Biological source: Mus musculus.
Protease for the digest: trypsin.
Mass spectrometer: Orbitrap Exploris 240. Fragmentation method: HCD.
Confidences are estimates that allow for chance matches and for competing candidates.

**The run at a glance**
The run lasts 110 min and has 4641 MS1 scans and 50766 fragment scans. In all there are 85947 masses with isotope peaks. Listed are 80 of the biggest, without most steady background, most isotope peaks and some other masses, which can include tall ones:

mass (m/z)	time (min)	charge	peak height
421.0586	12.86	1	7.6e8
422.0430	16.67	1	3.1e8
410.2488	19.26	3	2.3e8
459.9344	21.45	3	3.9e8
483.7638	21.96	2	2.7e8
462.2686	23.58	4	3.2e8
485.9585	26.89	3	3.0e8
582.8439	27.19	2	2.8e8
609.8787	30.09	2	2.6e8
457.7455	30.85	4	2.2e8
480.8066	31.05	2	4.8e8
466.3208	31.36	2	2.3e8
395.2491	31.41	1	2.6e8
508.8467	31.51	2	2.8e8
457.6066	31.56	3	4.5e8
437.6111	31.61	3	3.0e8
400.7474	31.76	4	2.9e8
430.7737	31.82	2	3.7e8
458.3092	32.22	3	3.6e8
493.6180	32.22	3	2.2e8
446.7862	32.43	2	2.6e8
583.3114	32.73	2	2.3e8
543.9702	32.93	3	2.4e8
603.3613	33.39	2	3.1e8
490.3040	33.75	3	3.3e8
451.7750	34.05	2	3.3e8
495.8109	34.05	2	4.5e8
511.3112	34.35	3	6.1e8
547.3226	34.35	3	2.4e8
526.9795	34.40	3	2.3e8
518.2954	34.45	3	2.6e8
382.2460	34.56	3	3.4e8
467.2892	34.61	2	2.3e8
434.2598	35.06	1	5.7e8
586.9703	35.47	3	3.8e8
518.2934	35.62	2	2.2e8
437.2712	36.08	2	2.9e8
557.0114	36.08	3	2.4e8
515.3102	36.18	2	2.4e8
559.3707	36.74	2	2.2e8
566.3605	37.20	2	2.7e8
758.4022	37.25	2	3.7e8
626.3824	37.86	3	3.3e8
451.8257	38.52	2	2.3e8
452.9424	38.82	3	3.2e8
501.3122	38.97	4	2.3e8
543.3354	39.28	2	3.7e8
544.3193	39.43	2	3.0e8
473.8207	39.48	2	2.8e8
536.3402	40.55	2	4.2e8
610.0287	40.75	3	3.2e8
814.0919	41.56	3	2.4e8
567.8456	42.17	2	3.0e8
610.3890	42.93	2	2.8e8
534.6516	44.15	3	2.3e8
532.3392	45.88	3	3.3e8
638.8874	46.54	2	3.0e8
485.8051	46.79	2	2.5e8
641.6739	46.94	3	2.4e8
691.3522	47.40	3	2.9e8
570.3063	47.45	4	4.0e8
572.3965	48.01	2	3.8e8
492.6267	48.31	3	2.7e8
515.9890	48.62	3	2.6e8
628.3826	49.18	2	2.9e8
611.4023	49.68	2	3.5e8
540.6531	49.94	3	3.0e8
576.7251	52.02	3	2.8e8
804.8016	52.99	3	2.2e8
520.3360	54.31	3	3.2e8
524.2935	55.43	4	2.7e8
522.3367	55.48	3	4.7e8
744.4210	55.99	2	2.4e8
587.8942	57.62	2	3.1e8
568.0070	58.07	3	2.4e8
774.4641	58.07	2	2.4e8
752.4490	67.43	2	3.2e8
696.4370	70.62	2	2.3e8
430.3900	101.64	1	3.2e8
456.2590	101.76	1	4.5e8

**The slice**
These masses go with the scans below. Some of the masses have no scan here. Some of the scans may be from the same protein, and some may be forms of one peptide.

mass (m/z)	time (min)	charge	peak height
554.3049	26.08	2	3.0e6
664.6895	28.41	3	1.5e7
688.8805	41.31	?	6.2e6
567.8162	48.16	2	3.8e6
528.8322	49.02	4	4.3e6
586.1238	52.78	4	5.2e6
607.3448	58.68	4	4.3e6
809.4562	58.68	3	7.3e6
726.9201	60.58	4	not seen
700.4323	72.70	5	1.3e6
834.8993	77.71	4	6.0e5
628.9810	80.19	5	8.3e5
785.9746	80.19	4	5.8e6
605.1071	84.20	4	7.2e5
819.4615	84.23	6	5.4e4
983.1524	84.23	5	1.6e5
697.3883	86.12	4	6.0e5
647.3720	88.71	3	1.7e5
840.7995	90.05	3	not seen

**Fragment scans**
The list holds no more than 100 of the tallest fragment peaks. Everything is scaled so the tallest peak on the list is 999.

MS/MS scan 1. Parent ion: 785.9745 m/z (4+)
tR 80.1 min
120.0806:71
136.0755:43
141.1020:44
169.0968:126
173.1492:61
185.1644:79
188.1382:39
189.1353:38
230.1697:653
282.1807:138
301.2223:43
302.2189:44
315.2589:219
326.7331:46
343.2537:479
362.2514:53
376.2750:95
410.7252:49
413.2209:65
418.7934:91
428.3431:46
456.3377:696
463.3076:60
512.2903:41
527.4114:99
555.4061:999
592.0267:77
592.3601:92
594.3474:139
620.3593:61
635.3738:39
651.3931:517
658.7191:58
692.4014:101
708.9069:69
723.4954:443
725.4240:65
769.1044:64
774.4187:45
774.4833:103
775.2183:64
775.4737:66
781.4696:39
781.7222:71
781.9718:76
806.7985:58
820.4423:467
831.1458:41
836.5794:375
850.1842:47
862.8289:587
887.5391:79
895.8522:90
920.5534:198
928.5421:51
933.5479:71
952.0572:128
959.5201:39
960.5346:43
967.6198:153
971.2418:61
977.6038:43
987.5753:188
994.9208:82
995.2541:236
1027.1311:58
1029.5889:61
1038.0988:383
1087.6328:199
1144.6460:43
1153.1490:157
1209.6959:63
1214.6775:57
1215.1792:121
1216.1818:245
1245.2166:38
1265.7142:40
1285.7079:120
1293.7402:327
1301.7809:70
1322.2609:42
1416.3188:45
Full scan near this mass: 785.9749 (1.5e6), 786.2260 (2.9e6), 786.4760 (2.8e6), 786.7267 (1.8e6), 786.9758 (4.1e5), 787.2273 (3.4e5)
Peptide call: [+229.1629]-ILVPALMVTAEK[+229.1629]DIVLRPEMSK[+229.1629] (near certain)
Source protein: Bifunctional epoxide hydrolase 2 (Ephx2, P34914)
Explained peaks:
141.1020 internal PA-CO
169.0968 internal PA
230.1697 cleaved tag
282.1807 internal PAL
315.2589 a1
343.2537 b1
376.2750 y1
410.7252 y5++
413.2209 internal PALM
428.3431 a2
456.3377 b2
463.3076 y2
512.2903 internal PALMV
527.4114 a3
555.4061 b3
592.0267 y11+++
592.3601 y11+++ 13C
594.3474 y3
651.3931 y9++
658.7191 y13+++
692.4014 y14+++
708.9069 y10++
723.4954 b5
725.4240 y15+++
769.1044 y16+++
774.4833 b17+++
781.4696 precursor-H2O++++
781.7222 precursor-NH3++++
781.9718 precursor-NH3++++ 13C
806.7985 y17+++
820.4423 y5
836.5794 b6
862.8289 y19+++
887.5391 y11++
895.8522 y20+++
920.5534 b13++
933.5479 y21+++
952.0572 y12++
959.5201 y6-NH3
967.6198 b7
987.5753 y13++
1029.5889 y14-NH3++
1038.0988 y14++
1087.6328 y15++
1144.6460 y16-NH3++
1153.1490 y16++
1209.6959 y17++
1245.2166 y18++
1293.7402 y19++
1301.7809 y9

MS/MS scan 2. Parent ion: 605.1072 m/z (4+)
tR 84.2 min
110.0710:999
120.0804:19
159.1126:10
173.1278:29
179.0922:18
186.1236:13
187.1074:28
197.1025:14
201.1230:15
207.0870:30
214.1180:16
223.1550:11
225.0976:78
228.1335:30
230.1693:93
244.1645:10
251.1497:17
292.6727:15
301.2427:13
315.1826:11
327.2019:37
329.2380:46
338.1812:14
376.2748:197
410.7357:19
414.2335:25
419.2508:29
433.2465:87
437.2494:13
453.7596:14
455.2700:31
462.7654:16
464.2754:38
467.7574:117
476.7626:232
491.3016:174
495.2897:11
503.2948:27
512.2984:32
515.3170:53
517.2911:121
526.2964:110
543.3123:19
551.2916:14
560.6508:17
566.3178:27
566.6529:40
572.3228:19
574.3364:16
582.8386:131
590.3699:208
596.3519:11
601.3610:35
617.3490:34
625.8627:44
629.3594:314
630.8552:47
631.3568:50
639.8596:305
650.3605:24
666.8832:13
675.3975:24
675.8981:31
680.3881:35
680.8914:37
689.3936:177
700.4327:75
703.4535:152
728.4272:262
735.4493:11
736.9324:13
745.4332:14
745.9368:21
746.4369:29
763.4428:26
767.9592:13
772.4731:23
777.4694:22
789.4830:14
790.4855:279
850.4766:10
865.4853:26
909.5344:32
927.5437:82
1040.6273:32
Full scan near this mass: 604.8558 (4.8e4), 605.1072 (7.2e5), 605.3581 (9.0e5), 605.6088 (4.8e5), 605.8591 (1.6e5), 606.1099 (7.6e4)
Peptide call: [+229.1629]-VWNVHSVLNVLHSLVDK[+229.1629] (near certain)
Source protein: Eukaryotic translation initiation factor 3 subunit L (Eif3l, Q8QZY1)
Explained peaks:
110.0710 imm. H
159.1126 internal SV-CO
173.1278 internal SL-CO
186.1236 internal NV-CO
187.1074 internal SV
197.1025 internal HS-CO
201.1230 internal SL
207.0870 internal HS-H2O
214.1180 internal NV
223.1550 internal LH-CO
225.0976 internal HS
228.1335 internal LN
230.1693 cleaved tag
251.1497 internal LH
301.2427 a1
327.2019 internal VLN
329.2380 b1
338.1812 internal LHS
376.2748 y1
414.2335 internal SVLN
433.2465 b5++
437.2494 internal HSVL
455.2700 y6-H2O++
464.2754 y6++
467.7574 b6-H2O++
476.7626 b6++
491.3016 y2
515.3170 b2
517.2911 b7-H2O++
526.2964 b7++
543.3123 b12+++
572.3228 b13+++
582.8386 b8++
590.3699 y3
601.3610 a3
629.3594 b3
630.8552 b9-H2O++
631.3568 b9-H2O++ 13C
639.8596 b9++
675.3975 y10-NH3++
675.8981 y10-NH3++ 13C
680.3881 b10-H2O++
680.8914 b10-H2O++ 13C
689.3936 b10++
700.4327 a4
703.4535 y4
728.4272 b4
736.9324 b11-H2O++
745.9368 b11++
746.4369 b11++ 13C
767.9592 y12-H2O++
772.4731 y5-H2O
790.4855 y5
865.4853 b5
909.5344 y6-H2O
927.5437 y6
1040.6273 y7

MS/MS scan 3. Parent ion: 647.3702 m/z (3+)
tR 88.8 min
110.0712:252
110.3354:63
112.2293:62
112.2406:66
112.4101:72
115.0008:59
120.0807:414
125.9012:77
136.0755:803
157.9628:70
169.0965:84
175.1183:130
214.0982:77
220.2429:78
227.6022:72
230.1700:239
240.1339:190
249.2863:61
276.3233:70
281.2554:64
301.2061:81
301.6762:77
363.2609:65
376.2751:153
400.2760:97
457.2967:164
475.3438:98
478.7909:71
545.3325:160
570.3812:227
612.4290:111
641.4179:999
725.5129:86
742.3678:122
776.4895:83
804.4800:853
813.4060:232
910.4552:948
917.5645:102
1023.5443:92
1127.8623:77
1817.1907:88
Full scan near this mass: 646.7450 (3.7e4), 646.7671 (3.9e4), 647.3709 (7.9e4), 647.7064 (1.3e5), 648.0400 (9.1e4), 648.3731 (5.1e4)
Peptide call: [+229.1629]-AVGLAYILPAAYFWR (near certain)
Source protein: Heme A synthase COX15 (Cox15, Q8BJ03)
Explained peaks:
120.0807 imm. F
136.0755 imm. Y
169.0965 internal PA
175.1183 y1
230.1700 cleaved tag
240.1339 internal PAA
301.2061 b1
400.2760 b2
457.2967 b3
570.3812 b4
641.4179 b5
742.3678 y5
776.4895 a6
804.4800 b6
813.4060 y6
910.4552 y7
917.5645 b7
1023.5443 y8

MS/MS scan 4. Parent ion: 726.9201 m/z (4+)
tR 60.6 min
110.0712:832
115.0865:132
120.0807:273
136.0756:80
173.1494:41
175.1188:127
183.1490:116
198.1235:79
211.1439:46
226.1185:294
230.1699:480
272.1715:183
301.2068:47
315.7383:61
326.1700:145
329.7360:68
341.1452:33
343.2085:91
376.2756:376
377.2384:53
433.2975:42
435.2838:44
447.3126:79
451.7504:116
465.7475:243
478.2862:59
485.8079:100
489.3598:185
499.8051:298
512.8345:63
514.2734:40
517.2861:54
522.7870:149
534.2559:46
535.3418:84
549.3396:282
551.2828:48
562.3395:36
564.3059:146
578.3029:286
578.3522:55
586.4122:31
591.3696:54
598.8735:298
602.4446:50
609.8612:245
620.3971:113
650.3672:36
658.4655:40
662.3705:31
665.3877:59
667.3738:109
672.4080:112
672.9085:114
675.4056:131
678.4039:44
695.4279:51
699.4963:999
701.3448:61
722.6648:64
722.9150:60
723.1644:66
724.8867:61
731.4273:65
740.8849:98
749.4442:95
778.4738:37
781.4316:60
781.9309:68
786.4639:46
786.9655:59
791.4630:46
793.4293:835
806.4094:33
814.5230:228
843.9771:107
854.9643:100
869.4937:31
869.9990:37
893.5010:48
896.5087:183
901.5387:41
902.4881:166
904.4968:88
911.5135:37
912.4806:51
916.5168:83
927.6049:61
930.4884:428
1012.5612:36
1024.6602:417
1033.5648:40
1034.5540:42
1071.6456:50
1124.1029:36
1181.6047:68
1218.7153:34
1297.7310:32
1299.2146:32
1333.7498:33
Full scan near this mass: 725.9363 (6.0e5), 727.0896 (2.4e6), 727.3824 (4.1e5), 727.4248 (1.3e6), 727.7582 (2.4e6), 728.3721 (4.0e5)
Peptide call: [+229.1629]-AK[+229.1629]PNEVVFLDDFGSNLK[+229.1629]PAR (near certain)
Source protein: Bifunctional epoxide hydrolase 2 (Ephx2, P34914)
Explained peaks:
120.0807 imm. F
175.1188 y1
230.1699 cleaved tag
301.2068 b1
329.7360 b2++
341.1452 internal PNE
343.2085 y3
435.2838 b4++
499.8051 b5++
549.3396 b6++
598.8735 b7++
609.8612 y9++
658.4655 b2
667.3738 y10++
672.4080 b8++
672.9085 b8++ 13C
722.6648 precursor-NH3++++
722.9150 precursor-NH3++++ 13C
723.1644 precursor-NH3++++ 13C2
724.8867 y11++
781.4316 y12++
781.9309 y12++ 13C
786.4639 b10++
786.9655 b10++ 13C
843.9771 b11++
854.9643 y13++
904.4968 y14++
1071.6456 y8
1124.1029 y18++
1218.7153 y9
1333.7498 y10

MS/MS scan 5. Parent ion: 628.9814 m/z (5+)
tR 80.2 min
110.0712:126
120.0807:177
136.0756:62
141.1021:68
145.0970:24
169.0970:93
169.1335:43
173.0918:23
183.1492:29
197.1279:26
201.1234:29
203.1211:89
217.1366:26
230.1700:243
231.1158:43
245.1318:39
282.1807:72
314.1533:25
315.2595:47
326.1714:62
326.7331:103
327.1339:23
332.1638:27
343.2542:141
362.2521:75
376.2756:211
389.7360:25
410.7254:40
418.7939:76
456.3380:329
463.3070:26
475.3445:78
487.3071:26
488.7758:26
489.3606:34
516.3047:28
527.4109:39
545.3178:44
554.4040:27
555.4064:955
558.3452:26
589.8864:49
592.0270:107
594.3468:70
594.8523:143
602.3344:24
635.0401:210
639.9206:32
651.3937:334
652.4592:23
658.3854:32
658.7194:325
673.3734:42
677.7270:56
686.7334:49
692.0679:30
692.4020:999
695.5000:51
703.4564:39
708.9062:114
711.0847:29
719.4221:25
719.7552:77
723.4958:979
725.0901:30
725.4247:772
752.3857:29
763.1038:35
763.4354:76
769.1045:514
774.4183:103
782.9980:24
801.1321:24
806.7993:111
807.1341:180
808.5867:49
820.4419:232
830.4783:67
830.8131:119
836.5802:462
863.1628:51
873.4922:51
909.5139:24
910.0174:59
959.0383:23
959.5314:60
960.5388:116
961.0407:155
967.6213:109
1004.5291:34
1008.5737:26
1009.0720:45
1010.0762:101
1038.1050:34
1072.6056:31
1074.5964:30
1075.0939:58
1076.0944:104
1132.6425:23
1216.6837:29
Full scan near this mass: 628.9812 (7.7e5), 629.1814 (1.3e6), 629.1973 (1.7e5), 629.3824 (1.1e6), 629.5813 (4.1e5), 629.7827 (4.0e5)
The same neutral mass as scan 1, in a different charge state and at about the same time. Shared peaks include scan 1's y10++, y11+++, y13+++, y14++, y14+++, y15+++, y16+++ and y17+++.
Peptide call: [+229.1629]-ILVPALMVTAEK[+229.1629]DIVLRPEMSK[+229.1629] (near certain)
Source protein: Bifunctional epoxide hydrolase 2 (Ephx2, P34914)
Explained peaks:
141.1021 internal PA-CO
145.0970 internal TA-CO
169.0970 internal PA
169.1335 internal VP-CO
173.0918 internal TA
197.1279 internal VP
201.1234 internal VT
203.1211 internal MV-CO
217.1366 internal LM-CO
230.1700 cleaved tag
231.1158 internal MV
245.1318 internal LM
282.1807 internal PAL
314.1533 internal MVT-H2O
315.2595 a1
332.1638 internal MVT
343.2542 b1
376.2756 y1
410.7254 y5++
456.3380 b2
463.3070 y2
487.3071 internal EK[+229.1629]
488.7758 y6++
527.4109 a3
545.3178 y7++
555.4064 b3
558.3452 internal AEK[+229.1629]
592.0270 y11+++
594.3468 y3
594.8523 y8++
602.3344 internal EK[+229.1629]D
635.0401 y12+++
651.3937 y9++
652.4592 b4
658.7194 y13+++
673.3734 internal AEK[+229.1629]D
692.4020 y14+++
695.5000 a5
708.9062 y10++
723.4958 b5
725.4247 y15+++
769.1045 y16+++
806.7993 y17+++
807.1341 y17+++ 13C
808.5867 a6
820.4419 y5
830.4783 y18+++
830.8131 y18+++ 13C
836.5802 b6
967.6213 b7
1038.1050 y14++
1072.6056 y7-NH3

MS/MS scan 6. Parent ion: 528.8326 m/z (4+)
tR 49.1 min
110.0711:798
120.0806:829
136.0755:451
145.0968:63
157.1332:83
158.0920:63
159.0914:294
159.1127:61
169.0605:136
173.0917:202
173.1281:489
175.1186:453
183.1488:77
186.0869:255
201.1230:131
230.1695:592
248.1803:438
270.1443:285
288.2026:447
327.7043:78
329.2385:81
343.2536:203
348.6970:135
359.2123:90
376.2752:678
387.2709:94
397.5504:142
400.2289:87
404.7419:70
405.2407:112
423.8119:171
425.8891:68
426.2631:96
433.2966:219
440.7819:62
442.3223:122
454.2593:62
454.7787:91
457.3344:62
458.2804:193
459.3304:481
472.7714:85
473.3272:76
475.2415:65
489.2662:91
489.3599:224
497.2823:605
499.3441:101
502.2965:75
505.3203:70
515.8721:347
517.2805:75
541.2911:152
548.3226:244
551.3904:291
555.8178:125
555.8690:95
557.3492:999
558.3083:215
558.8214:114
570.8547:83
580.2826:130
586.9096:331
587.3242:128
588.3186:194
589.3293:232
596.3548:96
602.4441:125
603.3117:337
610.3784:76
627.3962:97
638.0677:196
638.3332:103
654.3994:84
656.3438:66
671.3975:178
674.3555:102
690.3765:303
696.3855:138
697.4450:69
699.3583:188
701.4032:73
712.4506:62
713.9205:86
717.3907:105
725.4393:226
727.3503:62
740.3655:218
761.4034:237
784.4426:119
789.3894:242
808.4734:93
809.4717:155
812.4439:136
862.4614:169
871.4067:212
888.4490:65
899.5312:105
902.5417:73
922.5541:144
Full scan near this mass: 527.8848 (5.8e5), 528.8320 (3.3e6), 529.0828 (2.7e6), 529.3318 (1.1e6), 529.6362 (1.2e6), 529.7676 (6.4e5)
Peptide call: SINRPMLQAAIALK[+229.1629]K[+229.1629] (very likely)
Source protein: Bifunctional epoxide hydrolase 2 (Ephx2, P34914)
Explained peaks:
173.1281 a2
201.1230 b2
230.1695 cleaved tag
376.2752 y1
423.8119 y3++
459.3304 y4++
515.8721 y5++
551.3904 y6++
586.9096 y7++
589.3293 b11-H2O++
638.0677 y13+++
699.3583 b6
812.4439 b7

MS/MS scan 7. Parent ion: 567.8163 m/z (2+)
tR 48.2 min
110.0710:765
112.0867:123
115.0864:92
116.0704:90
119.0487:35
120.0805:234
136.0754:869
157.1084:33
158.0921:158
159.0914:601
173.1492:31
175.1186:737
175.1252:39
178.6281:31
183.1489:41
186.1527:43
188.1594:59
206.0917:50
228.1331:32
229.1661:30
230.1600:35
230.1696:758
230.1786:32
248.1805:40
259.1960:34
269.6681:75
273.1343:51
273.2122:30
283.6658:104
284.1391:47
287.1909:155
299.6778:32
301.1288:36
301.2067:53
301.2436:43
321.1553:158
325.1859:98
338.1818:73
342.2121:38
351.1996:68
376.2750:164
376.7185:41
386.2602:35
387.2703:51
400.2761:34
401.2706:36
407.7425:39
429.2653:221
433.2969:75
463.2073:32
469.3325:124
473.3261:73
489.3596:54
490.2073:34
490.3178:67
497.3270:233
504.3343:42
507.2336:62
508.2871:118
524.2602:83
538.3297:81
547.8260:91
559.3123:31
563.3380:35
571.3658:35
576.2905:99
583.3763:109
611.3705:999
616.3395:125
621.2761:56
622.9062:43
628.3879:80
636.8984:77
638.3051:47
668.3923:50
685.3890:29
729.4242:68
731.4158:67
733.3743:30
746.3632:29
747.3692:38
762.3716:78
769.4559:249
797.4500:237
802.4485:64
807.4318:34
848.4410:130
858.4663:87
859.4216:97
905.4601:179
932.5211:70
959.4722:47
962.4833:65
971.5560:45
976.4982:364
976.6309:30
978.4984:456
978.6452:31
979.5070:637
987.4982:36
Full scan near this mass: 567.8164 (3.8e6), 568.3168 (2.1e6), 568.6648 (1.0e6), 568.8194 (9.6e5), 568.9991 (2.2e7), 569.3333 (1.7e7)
Peptide call: [+229.1629]-GPLNWYR (near certain)
Source protein: Bifunctional epoxide hydrolase 2 (Ephx2, P34914)
Explained peaks:
112.0867 imm. R-NH3
136.0754 imm. Y
157.1084 y1-H2O
158.0921 y1-NH3
159.0914 imm. W
175.1186 y1
230.1696 cleaved tag
259.1960 a1
287.1909 b1
321.1553 y2-NH3
325.1859 internal PLN
338.1818 y2
469.3325 a3
497.3270 b3
507.2336 y3-NH3
524.2602 y3
583.3763 a4
611.3705 b4
621.2761 y4-NH3
638.3051 y4
769.4559 a5
797.4500 b5
848.4410 y6

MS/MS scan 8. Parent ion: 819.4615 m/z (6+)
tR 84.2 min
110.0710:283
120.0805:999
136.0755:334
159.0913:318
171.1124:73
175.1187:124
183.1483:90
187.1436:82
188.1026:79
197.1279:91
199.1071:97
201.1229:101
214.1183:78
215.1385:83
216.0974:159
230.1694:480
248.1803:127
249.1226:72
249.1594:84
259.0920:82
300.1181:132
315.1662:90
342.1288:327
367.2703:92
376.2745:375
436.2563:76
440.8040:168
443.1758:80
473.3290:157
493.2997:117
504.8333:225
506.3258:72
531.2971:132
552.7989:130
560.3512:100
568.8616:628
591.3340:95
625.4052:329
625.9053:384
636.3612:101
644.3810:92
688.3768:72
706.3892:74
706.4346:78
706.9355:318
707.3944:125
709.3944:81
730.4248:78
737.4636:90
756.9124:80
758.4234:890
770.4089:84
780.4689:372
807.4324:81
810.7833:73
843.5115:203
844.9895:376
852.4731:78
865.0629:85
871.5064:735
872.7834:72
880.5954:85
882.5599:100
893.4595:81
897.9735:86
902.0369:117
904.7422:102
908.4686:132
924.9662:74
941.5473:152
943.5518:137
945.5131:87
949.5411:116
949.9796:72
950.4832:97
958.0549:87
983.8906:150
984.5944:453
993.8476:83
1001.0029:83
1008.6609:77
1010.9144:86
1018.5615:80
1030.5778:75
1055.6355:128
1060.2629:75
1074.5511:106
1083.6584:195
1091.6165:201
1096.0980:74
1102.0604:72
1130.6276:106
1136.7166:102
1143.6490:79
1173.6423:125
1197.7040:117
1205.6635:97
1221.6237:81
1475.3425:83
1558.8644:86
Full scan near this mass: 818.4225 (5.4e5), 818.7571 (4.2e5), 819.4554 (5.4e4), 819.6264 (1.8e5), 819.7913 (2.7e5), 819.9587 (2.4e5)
Peptide call: [+229.1629]-ATEIGGILVNTPEDPNLSK[+229.1629]ITTEEEIEFYIQQFK[+229.1629]K[+229.1629] (very likely)
Source protein: Bifunctional epoxide hydrolase 2 (Ephx2, P34914)
Explained peaks:
120.0805 imm. F
136.0755 imm. Y
171.1124 internal IG
187.1436 internal IT-CO
188.1026 internal NT-CO
197.1279 internal IT-H2O
199.1071 internal TP
201.1229 internal LS
214.1183 internal VN
215.1385 internal IT
216.0974 internal NT
230.1694 cleaved tag
259.0920 internal EE
315.1662 internal VNT
342.1288 internal PED
367.2703 y2++
376.2745 y1
440.8040 y3++
443.1758 internal TPED
504.8333 y4++
531.2971 b3
560.3512 y5-NH3++
568.8616 y5++
625.4052 y6++
625.9053 y6++ 13C
644.3810 b4
706.9355 y7++
730.4248 a6
758.4234 b6
780.4689 y8++
843.5115 a7
844.9895 y9++
871.5064 b7
880.5954 y3
882.5599 internal PNLSK[+229.1629]I
984.5944 b8
1008.6609 y4
1030.5778 y12++
1083.6584 b9
1091.6165 y21+++
1136.7166 y5
1197.7040 b10

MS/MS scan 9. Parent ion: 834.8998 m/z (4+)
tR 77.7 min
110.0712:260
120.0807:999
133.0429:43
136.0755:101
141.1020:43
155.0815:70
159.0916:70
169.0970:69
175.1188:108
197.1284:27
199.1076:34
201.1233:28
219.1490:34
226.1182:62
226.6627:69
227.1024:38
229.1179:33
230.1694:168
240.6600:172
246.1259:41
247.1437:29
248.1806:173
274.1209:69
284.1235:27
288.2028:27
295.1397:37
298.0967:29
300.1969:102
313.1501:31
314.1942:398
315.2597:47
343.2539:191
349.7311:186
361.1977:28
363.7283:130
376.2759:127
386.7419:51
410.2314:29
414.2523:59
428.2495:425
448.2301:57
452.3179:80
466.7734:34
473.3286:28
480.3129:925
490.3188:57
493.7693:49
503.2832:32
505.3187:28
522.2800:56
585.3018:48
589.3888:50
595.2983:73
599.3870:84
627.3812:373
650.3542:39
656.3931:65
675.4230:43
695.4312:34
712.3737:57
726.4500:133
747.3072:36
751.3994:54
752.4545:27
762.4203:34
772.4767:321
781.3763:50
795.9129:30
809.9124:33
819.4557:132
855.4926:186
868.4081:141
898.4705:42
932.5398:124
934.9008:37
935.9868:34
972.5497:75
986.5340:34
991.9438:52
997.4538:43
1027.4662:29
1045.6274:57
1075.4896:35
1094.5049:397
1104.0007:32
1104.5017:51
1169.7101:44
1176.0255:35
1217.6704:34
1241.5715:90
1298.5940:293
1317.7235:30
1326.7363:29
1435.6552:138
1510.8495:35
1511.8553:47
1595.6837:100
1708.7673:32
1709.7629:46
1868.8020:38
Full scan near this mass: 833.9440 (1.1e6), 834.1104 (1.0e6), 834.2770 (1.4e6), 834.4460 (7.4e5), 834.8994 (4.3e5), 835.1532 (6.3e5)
Peptide call: [+229.1629]-LHFVEMGSGPALC[+57.0215]LC[+57.0215]HGFPESWFSWR (near certain)
Source protein: Bifunctional epoxide hydrolase 2 (Ephx2, P34914)
Explained peaks:
110.0712 imm. H
120.0807 imm. F
133.0429 imm. C(cam)
141.1020 internal PA-CO
155.0815 internal GP
159.0916 imm. W
169.0970 internal PA
175.1188 y1
199.1076 internal PE-CO
201.1233 internal VE-CO
219.1490 internal FV-CO
226.1182 internal GPA
227.1024 internal PE
229.1179 internal VE
230.1694 cleaved tag
240.6600 b2++
246.1259 internal LC[+57.0215]-CO
247.1437 internal FV
274.1209 internal LC[+57.0215]
298.0967 internal C[+57.0215]H
313.1501 internal SGPA
314.1942 b3++
315.2597 a1
343.2539 b1
361.1977 y2
363.7283 b4++
428.2495 b5++
448.2301 y3
452.3179 a2
480.3129 b2
493.7693 b6++
522.2800 b7++
585.3018 b9-H2O++
595.2983 y4
599.3870 a3
627.3812 b3
726.4500 b4
781.3763 y5
855.4926 b5
868.4081 y6
934.9008 y14++
986.5340 b6
997.4538 y7
1075.4896 y17++
1094.5049 y8
1104.0007 y18++
1104.5017 y18++ 13C
1176.0255 y20++
1241.5715 y9
1298.5940 y10
1435.6552 y11
1595.6837 y12
1708.7673 y13
1709.7629 y13 13C
1868.8020 y14

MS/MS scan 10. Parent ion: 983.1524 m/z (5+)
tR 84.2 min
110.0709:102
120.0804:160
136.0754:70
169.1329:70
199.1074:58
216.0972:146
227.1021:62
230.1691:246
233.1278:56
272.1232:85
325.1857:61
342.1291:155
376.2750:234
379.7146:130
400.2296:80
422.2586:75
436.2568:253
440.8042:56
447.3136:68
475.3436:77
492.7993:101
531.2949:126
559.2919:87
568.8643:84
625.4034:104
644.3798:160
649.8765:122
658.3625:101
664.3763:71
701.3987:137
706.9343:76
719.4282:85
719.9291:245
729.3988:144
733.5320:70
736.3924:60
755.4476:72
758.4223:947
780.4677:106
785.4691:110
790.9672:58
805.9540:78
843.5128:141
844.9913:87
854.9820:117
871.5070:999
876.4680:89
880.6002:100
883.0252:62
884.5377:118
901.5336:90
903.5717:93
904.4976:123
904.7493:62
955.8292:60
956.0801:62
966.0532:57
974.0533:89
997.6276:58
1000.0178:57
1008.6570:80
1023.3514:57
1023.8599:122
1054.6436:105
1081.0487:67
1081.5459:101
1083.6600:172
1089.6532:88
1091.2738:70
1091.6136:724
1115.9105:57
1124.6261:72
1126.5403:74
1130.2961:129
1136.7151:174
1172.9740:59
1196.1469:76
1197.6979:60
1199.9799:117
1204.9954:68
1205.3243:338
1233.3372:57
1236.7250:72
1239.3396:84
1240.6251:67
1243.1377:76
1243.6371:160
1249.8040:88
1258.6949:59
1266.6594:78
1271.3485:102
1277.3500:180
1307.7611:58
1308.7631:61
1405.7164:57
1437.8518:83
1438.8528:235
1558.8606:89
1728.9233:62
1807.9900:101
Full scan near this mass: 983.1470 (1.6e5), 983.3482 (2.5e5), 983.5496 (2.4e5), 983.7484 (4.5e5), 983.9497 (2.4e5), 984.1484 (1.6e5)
The same neutral mass as scan 8, at another charge and at about the same time. Recurring here: that scan's y4, y5, y5++, y6++, y7++, y8++, y9++ and y21+++.
Peptide call: [+229.1629]-ATEIGGILVNTPEDPNLSK[+229.1629]ITTEEEIEFYIQQFK[+229.1629]K[+229.1629] (very likely)
Source protein: Bifunctional epoxide hydrolase 2 (Ephx2, P34914)
Explained peaks:
120.0804 imm. F
136.0754 imm. Y
199.1074 internal TP
216.0972 internal NT
227.1021 internal PE
230.1691 cleaved tag
325.1857 internal PNL
342.1291 internal PED
376.2750 y1
440.8042 y3++
531.2949 b3
568.8643 y5++
625.4034 y6++
644.3798 b4
701.3987 b5
706.9343 y7++
733.5320 y2
758.4223 b6
780.4677 y8++
843.5128 a7
844.9913 y9++
871.5070 b7
880.6002 y3
901.5336 y10++
966.0532 y11++
1008.6570 y4
1083.6600 b9
1091.6136 y21+++
1136.7151 y5
1172.9740 y23+++
1196.1469 y15++
1197.6979 b10
1205.3243 y24+++
1249.8040 y6

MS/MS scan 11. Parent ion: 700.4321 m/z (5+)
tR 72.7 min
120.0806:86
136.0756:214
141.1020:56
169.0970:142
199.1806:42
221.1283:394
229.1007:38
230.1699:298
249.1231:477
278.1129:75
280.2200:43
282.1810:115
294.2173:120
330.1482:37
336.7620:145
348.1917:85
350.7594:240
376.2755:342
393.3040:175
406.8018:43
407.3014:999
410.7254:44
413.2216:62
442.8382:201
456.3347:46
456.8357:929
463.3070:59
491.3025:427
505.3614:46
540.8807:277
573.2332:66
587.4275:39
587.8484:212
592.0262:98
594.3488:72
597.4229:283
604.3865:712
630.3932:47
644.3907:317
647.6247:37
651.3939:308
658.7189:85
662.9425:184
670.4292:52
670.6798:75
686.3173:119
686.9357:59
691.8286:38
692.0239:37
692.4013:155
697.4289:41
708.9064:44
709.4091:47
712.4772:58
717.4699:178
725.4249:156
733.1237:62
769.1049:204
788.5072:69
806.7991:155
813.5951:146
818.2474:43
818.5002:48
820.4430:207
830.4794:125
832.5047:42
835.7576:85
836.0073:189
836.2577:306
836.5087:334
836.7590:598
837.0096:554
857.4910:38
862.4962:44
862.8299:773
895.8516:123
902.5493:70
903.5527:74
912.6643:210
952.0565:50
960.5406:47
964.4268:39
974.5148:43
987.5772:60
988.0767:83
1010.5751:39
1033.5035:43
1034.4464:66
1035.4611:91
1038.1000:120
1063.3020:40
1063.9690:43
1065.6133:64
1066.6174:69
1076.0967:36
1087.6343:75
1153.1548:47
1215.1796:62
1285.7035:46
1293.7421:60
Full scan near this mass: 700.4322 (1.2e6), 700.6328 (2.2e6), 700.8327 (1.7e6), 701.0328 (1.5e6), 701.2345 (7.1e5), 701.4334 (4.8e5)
Against scan 5, this peptide measures about 357.25 Da heavier. The peaks in common include scan 5's y11+++, y13+++, y14++, y14+++, y15+++, y16+++, y17+++ and y18+++. Moved by the same mass: that scan's b2 to 813.5951 (b3 here), b3 to 912.6643 (b4 here).
Peptide call: [+229.1629]-K[+229.1629]ILVPALMVTAEK[+229.1629]DIVLRPEMSK[+229.1629] (near certain)
Source protein: Bifunctional epoxide hydrolase 2 (Ephx2, P34914)
Explained peaks:
141.1020 internal PA-CO
169.0970 internal PA
230.1699 cleaved tag
282.1810 internal PAL
294.2173 b1++
350.7594 b2++
376.2755 y1
407.3014 b3++
410.7254 y5++
413.2216 internal PALM
456.8357 b4++
463.3070 y2
505.3614 b5++
540.8807 b6++
587.4275 b1
592.0262 y11+++
594.3488 y3
597.4229 b7++
651.3939 y9++
658.7189 y13+++
662.9425 b8++
692.4013 y14+++
708.9064 y10++
709.4091 y10++ 13C
712.4772 b9++
725.4249 y15+++
733.1237 b14+++
769.1049 y16+++
806.7991 y17+++
813.5951 b3
820.4430 y5
830.4794 y18+++
862.8299 y19+++
895.8516 y20+++
912.6643 b4
952.0565 y12++
987.5772 y13++
988.0767 y13++ 13C
1038.1000 y14++
1087.6343 y15++
1153.1548 y16++
1293.7421 y19++

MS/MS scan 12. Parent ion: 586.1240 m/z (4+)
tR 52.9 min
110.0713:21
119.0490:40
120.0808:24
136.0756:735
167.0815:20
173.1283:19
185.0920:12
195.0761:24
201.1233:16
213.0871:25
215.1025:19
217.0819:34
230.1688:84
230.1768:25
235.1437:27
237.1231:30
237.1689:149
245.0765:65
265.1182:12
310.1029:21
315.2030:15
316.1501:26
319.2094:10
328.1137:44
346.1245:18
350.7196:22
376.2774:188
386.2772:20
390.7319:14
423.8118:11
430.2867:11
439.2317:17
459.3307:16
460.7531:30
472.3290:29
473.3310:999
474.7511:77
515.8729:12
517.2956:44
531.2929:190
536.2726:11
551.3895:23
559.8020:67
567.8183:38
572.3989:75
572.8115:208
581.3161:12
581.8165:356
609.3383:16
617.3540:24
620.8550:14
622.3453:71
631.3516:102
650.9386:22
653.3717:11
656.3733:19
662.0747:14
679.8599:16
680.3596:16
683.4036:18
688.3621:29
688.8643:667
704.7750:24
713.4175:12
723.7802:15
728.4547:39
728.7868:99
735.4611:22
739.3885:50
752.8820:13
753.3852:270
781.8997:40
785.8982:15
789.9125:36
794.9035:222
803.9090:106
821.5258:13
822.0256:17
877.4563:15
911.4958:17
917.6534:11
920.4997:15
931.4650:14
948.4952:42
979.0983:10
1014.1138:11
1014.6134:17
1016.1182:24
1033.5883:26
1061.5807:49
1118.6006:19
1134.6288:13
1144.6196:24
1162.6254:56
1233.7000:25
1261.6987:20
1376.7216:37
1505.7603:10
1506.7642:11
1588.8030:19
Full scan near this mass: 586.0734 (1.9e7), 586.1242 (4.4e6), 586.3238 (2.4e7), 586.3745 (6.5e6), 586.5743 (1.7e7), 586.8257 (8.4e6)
Compared with scan 6, the neutral mass is about 229.17 Da heavier. Recurring here: that scan's y1, y3++, y4++, y5++ and y6++. Shifted by that mass: that scan's b2 to 430.2867.
Peptide call: [+229.1629]-SINRPMLQAAIALK[+229.1629]K[+229.1629] (very likely)
Source protein: Bifunctional epoxide hydrolase 2 (Ephx2, P34914)
Explained peaks:
230.1688 cleaved tag
350.7196 b4++
376.2774 y1
390.7319 b5-NH3++
423.8118 y3++
430.2867 b2
459.3307 y4++
515.8729 y5++
551.3895 y6++
620.8550 b9++
650.9386 y8++
656.3733 b10++
683.4036 b4-NH3
821.5258 y11++
822.0256 y11++ 13C
911.4958 b6-NH3
917.6534 y4

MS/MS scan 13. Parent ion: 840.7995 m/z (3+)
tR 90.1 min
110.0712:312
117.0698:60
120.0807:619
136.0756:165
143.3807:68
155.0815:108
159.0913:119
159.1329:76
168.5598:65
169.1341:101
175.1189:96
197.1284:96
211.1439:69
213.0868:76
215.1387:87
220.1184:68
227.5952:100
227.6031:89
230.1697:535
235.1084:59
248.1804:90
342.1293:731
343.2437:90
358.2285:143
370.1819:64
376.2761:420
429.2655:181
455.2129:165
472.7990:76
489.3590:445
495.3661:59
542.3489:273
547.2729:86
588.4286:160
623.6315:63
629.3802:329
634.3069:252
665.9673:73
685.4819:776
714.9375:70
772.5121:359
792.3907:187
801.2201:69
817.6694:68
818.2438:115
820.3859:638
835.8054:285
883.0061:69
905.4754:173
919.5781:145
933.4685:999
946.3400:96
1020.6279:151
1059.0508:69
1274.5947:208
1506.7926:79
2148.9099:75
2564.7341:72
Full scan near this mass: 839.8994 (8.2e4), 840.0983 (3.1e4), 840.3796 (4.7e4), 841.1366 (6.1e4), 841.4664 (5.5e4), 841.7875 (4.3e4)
Peptide call: [+229.1629]-MGESWIPEDLLTFSPVLK[+229.1629] (near certain)
Source protein: Heme A synthase COX15 (Cox15, Q8BJ03)
Explained peaks:
120.0807 imm. F
159.0913 imm. W
169.1341 internal PV-CO
197.1284 internal PV
211.1439 internal IP
215.1387 internal LT
230.1697 cleaved tag
235.1084 internal FS
342.1293 internal PED
343.2437 y4++
376.2761 y1
455.2129 internal IPED
489.3590 y2
547.2729 b3
588.4286 y3
634.3069 b4
685.4819 y4
772.5121 y5
792.3907 a5
820.3859 b5
905.4754 a6
919.5781 y6
933.4685 b6
1020.6279 y7
1274.5947 b9

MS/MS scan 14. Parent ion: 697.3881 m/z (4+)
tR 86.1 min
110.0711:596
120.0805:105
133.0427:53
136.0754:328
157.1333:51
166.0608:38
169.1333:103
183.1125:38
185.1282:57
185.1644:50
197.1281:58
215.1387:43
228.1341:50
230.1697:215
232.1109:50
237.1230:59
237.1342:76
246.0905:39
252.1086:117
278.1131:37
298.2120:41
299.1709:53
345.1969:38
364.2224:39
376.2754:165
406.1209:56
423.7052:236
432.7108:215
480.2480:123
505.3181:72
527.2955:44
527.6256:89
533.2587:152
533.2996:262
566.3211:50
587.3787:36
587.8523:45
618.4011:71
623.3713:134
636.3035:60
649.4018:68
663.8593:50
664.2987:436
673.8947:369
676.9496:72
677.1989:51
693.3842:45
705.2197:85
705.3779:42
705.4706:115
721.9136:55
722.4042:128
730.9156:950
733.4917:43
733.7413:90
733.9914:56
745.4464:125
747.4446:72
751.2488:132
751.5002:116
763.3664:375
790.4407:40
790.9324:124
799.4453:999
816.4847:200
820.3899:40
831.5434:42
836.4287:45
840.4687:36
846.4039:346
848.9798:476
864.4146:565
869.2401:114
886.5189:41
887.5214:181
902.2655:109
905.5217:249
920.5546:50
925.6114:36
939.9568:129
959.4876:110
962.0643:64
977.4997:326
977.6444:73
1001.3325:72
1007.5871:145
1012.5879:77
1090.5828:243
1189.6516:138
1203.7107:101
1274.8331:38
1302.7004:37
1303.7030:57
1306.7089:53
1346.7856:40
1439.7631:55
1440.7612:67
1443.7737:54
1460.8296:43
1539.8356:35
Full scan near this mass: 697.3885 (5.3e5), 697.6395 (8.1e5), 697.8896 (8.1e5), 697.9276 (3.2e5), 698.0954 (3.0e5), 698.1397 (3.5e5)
Peptide call: [+229.1629]-DMGMVTILVHNTASALRELEK[+229.1629] (near certain)
Source protein: Bifunctional epoxide hydrolase 2 (Ephx2, P34914)
Explained peaks:
110.0711 imm. H
157.1333 internal AL-CO
185.1282 internal AL
197.1281 internal TI-H2O
215.1387 internal TI
230.1697 cleaved tag
237.1342 internal VH
252.1086 internal HN
345.1969 b1
376.2754 y1
505.3181 y2
533.2587 b3
533.2996 y12+++
566.3211 y13+++
587.8523 y8++
618.4011 y3
623.3713 y9++
636.3035 a4
663.8593 b10++
664.2987 b4
673.8947 y10++
721.9136 y11-H2O++
722.4042 y11-NH3++
730.9156 y11++
747.4446 y4
763.3664 b5
790.4407 y12-H2O++
790.9324 y12-NH3++
799.4453 y12++
840.4687 y13-NH3++
846.4039 b6-H2O
848.9798 y13++
864.4146 b6
886.5189 y5-NH3
905.5217 y14++
959.4876 b7-H2O
962.0643 y15++
977.4997 b7
1012.5879 y16++
1090.5828 b8
1189.6516 b9
1346.7856 y10
1440.7612 b11
1460.8296 y11
Likely also present: [+229.1629]-LMITGAAPVSATVLTFLR [z=3] - b3 587.3787, y5 649.4018, b5 745.4464, b6 816.4847, b7 887.5214, y8 920.5546, y9 1007.5871, y11 1203.7107

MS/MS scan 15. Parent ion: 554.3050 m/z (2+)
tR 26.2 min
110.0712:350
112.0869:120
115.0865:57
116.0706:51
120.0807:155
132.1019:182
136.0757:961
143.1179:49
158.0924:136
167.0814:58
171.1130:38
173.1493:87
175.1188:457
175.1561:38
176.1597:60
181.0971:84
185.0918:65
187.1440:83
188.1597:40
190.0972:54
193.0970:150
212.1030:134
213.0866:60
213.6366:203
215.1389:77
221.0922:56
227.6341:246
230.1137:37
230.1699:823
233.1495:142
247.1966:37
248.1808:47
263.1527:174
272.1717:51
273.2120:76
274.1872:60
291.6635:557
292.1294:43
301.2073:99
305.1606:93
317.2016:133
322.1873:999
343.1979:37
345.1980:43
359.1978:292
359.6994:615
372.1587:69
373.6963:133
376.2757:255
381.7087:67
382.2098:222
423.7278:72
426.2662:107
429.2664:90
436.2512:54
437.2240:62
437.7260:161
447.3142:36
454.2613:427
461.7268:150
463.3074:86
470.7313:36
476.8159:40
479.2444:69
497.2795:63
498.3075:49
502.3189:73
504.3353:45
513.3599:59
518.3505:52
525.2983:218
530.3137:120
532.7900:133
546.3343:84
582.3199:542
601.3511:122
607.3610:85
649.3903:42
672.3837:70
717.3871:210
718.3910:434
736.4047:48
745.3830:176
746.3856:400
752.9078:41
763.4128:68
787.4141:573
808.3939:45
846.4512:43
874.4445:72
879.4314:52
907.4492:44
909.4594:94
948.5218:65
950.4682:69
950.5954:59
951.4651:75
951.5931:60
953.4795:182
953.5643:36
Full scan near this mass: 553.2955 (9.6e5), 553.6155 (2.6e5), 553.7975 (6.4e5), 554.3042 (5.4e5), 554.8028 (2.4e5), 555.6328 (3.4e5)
Peptide call: none found

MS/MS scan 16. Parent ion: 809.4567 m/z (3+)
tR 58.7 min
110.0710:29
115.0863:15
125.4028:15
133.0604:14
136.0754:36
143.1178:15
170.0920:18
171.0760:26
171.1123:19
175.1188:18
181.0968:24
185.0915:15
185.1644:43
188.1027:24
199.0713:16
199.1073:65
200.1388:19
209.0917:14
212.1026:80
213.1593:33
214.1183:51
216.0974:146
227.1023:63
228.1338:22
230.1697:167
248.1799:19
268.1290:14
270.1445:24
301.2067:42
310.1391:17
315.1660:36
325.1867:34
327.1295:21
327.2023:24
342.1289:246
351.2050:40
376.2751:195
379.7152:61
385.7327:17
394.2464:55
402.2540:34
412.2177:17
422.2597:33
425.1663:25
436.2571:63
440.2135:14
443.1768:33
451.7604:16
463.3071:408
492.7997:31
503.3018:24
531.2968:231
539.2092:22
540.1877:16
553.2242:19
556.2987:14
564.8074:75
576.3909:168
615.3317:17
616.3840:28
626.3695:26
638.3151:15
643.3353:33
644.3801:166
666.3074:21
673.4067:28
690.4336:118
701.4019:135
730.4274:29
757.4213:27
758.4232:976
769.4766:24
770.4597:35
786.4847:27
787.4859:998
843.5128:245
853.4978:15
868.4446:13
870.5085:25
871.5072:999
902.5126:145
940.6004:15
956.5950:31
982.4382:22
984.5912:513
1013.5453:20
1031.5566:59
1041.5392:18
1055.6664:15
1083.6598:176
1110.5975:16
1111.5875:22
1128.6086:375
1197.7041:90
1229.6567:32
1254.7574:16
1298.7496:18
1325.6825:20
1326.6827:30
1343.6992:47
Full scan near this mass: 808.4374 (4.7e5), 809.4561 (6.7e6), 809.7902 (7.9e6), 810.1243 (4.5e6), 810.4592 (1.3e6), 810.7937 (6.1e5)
Against scan 8, this peptide measures about 2485.38 Da lighter. Recurring here: that scan's b3, b4, b6, b7, b8, b9, b10 and y1.
Peptide call: [+229.1629]-ATEIGGILVNTPEDPNLSK[+229.1629] (near certain)
Source protein: Bifunctional epoxide hydrolase 2 (Ephx2, P34914)
Explained peaks:
143.1178 internal IG-CO
171.1123 internal IG
181.0968 internal TP-H2O
185.1644 internal LV-CO
188.1027 internal NT-CO
199.1073 internal TP
200.1388 internal NL-CO
209.0917 internal PE-H2O
212.1026 internal PN
213.1593 internal LV
214.1183 internal VN
216.0974 internal NT
227.1023 internal PE
228.1338 internal NL
230.1697 cleaved tag
301.2067 b1
315.1660 internal VNT
325.1867 internal PNL
327.1295 internal DPN
327.2023 internal LVN
342.1289 internal PED
376.2751 y1
385.7327 y5-NH3++
394.2464 y5++
402.2540 b2
412.2177 internal VNTP
440.2135 internal DPNL
443.1768 internal TPED
451.7604 y6++
463.3071 y2
503.3018 a3
531.2968 b3
553.2242 internal PEDPN
556.2987 y8-NH3++
564.8074 y8++
576.3909 y3
615.3317 y9++
616.3840 a4
626.3695 b4-H2O
644.3801 b4
666.3074 internal PEDPNL
673.4067 y4-NH3
690.4336 y4
701.4019 b5
730.4274 a6
758.4232 b6
769.4766 y5-H2O
770.4597 y5-NH3
787.4859 y5
843.5128 a7
853.4978 b7-H2O
871.5072 b7
902.5126 y6
956.5950 a8
984.5912 b8
1013.5453 y7-H2O
1031.5566 y7
1055.6664 a9
1083.6598 b9
1110.5975 y8-H2O
1111.5875 y8-NH3
1128.6086 y8
1197.7041 b10
1229.6567 y9
1298.7496 b11
1325.6825 y10-H2O
1326.6827 y10-NH3
1343.6992 y10

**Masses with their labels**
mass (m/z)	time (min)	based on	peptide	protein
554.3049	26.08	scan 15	unassigned	-
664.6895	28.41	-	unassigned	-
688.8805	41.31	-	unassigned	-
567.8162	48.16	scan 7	[+229.1629]-GPLNWYR	Ephx2
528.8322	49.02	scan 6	SINRPMLQAAIALK[+229.1629]K[+229.1629]	Ephx2
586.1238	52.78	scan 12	[+229.1629]-SINRPMLQAAIALK[+229.1629]K[+229.1629]	Ephx2
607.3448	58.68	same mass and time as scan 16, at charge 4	[+229.1629]-ATEIGGILVNTPEDPNLSK[+229.1629]	Ephx2
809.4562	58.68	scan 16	[+229.1629]-ATEIGGILVNTPEDPNLSK[+229.1629]	Ephx2
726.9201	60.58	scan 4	[+229.1629]-AK[+229.1629]PNEVVFLDDFGSNLK[+229.1629]PAR	Ephx2
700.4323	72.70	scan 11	[+229.1629]-K[+229.1629]ILVPALMVTAEK[+229.1629]DIVLRPEMSK[+229.1629]	Ephx2
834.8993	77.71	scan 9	[+229.1629]-LHFVEMGSGPALC[+57.0215]LC[+57.0215]HGFPESWFSWR	Ephx2
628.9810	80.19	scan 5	[+229.1629]-ILVPALMVTAEK[+229.1629]DIVLRPEMSK[+229.1629]	Ephx2
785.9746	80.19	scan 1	[+229.1629]-ILVPALMVTAEK[+229.1629]DIVLRPEMSK[+229.1629]	Ephx2
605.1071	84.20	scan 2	[+229.1629]-VWNVHSVLNVLHSLVDK[+229.1629]	Eif3l
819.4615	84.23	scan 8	[+229.1629]-ATEIGGILVNTPEDPNLSK[+229.1629]ITTEEEIEFYIQQFK[+229.1629]K[+229.1629]	Ephx2
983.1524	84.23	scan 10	[+229.1629]-ATEIGGILVNTPEDPNLSK[+229.1629]ITTEEEIEFYIQQFK[+229.1629]K[+229.1629]	Ephx2
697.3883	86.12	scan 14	[+229.1629]-DMGMVTILVHNTASALRELEK[+229.1629]	Ephx2
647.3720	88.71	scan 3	[+229.1629]-AVGLAYILPAAYFWR	Cox15
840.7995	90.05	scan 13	[+229.1629]-MGESWIPEDLLTFSPVLK[+229.1629]	Cox15

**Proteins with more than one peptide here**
- Scans 1, 4, 5, 6, 7, 8, 9, 10, 11, 12, 14 and 16: 9 peptides of Bifunctional epoxide hydrolase 2 (Ephx2, P34914). These scans cover residues 100-114, 175-215, 248-273, 421-455, 460-466 and 482-504 of its 554 residues.
- Scans 3 and 13: 2 peptides of Heme A synthase COX15 (Cox15, Q8BJ03). These scans cover residues 161-175 and 299-316 of its 413 residues.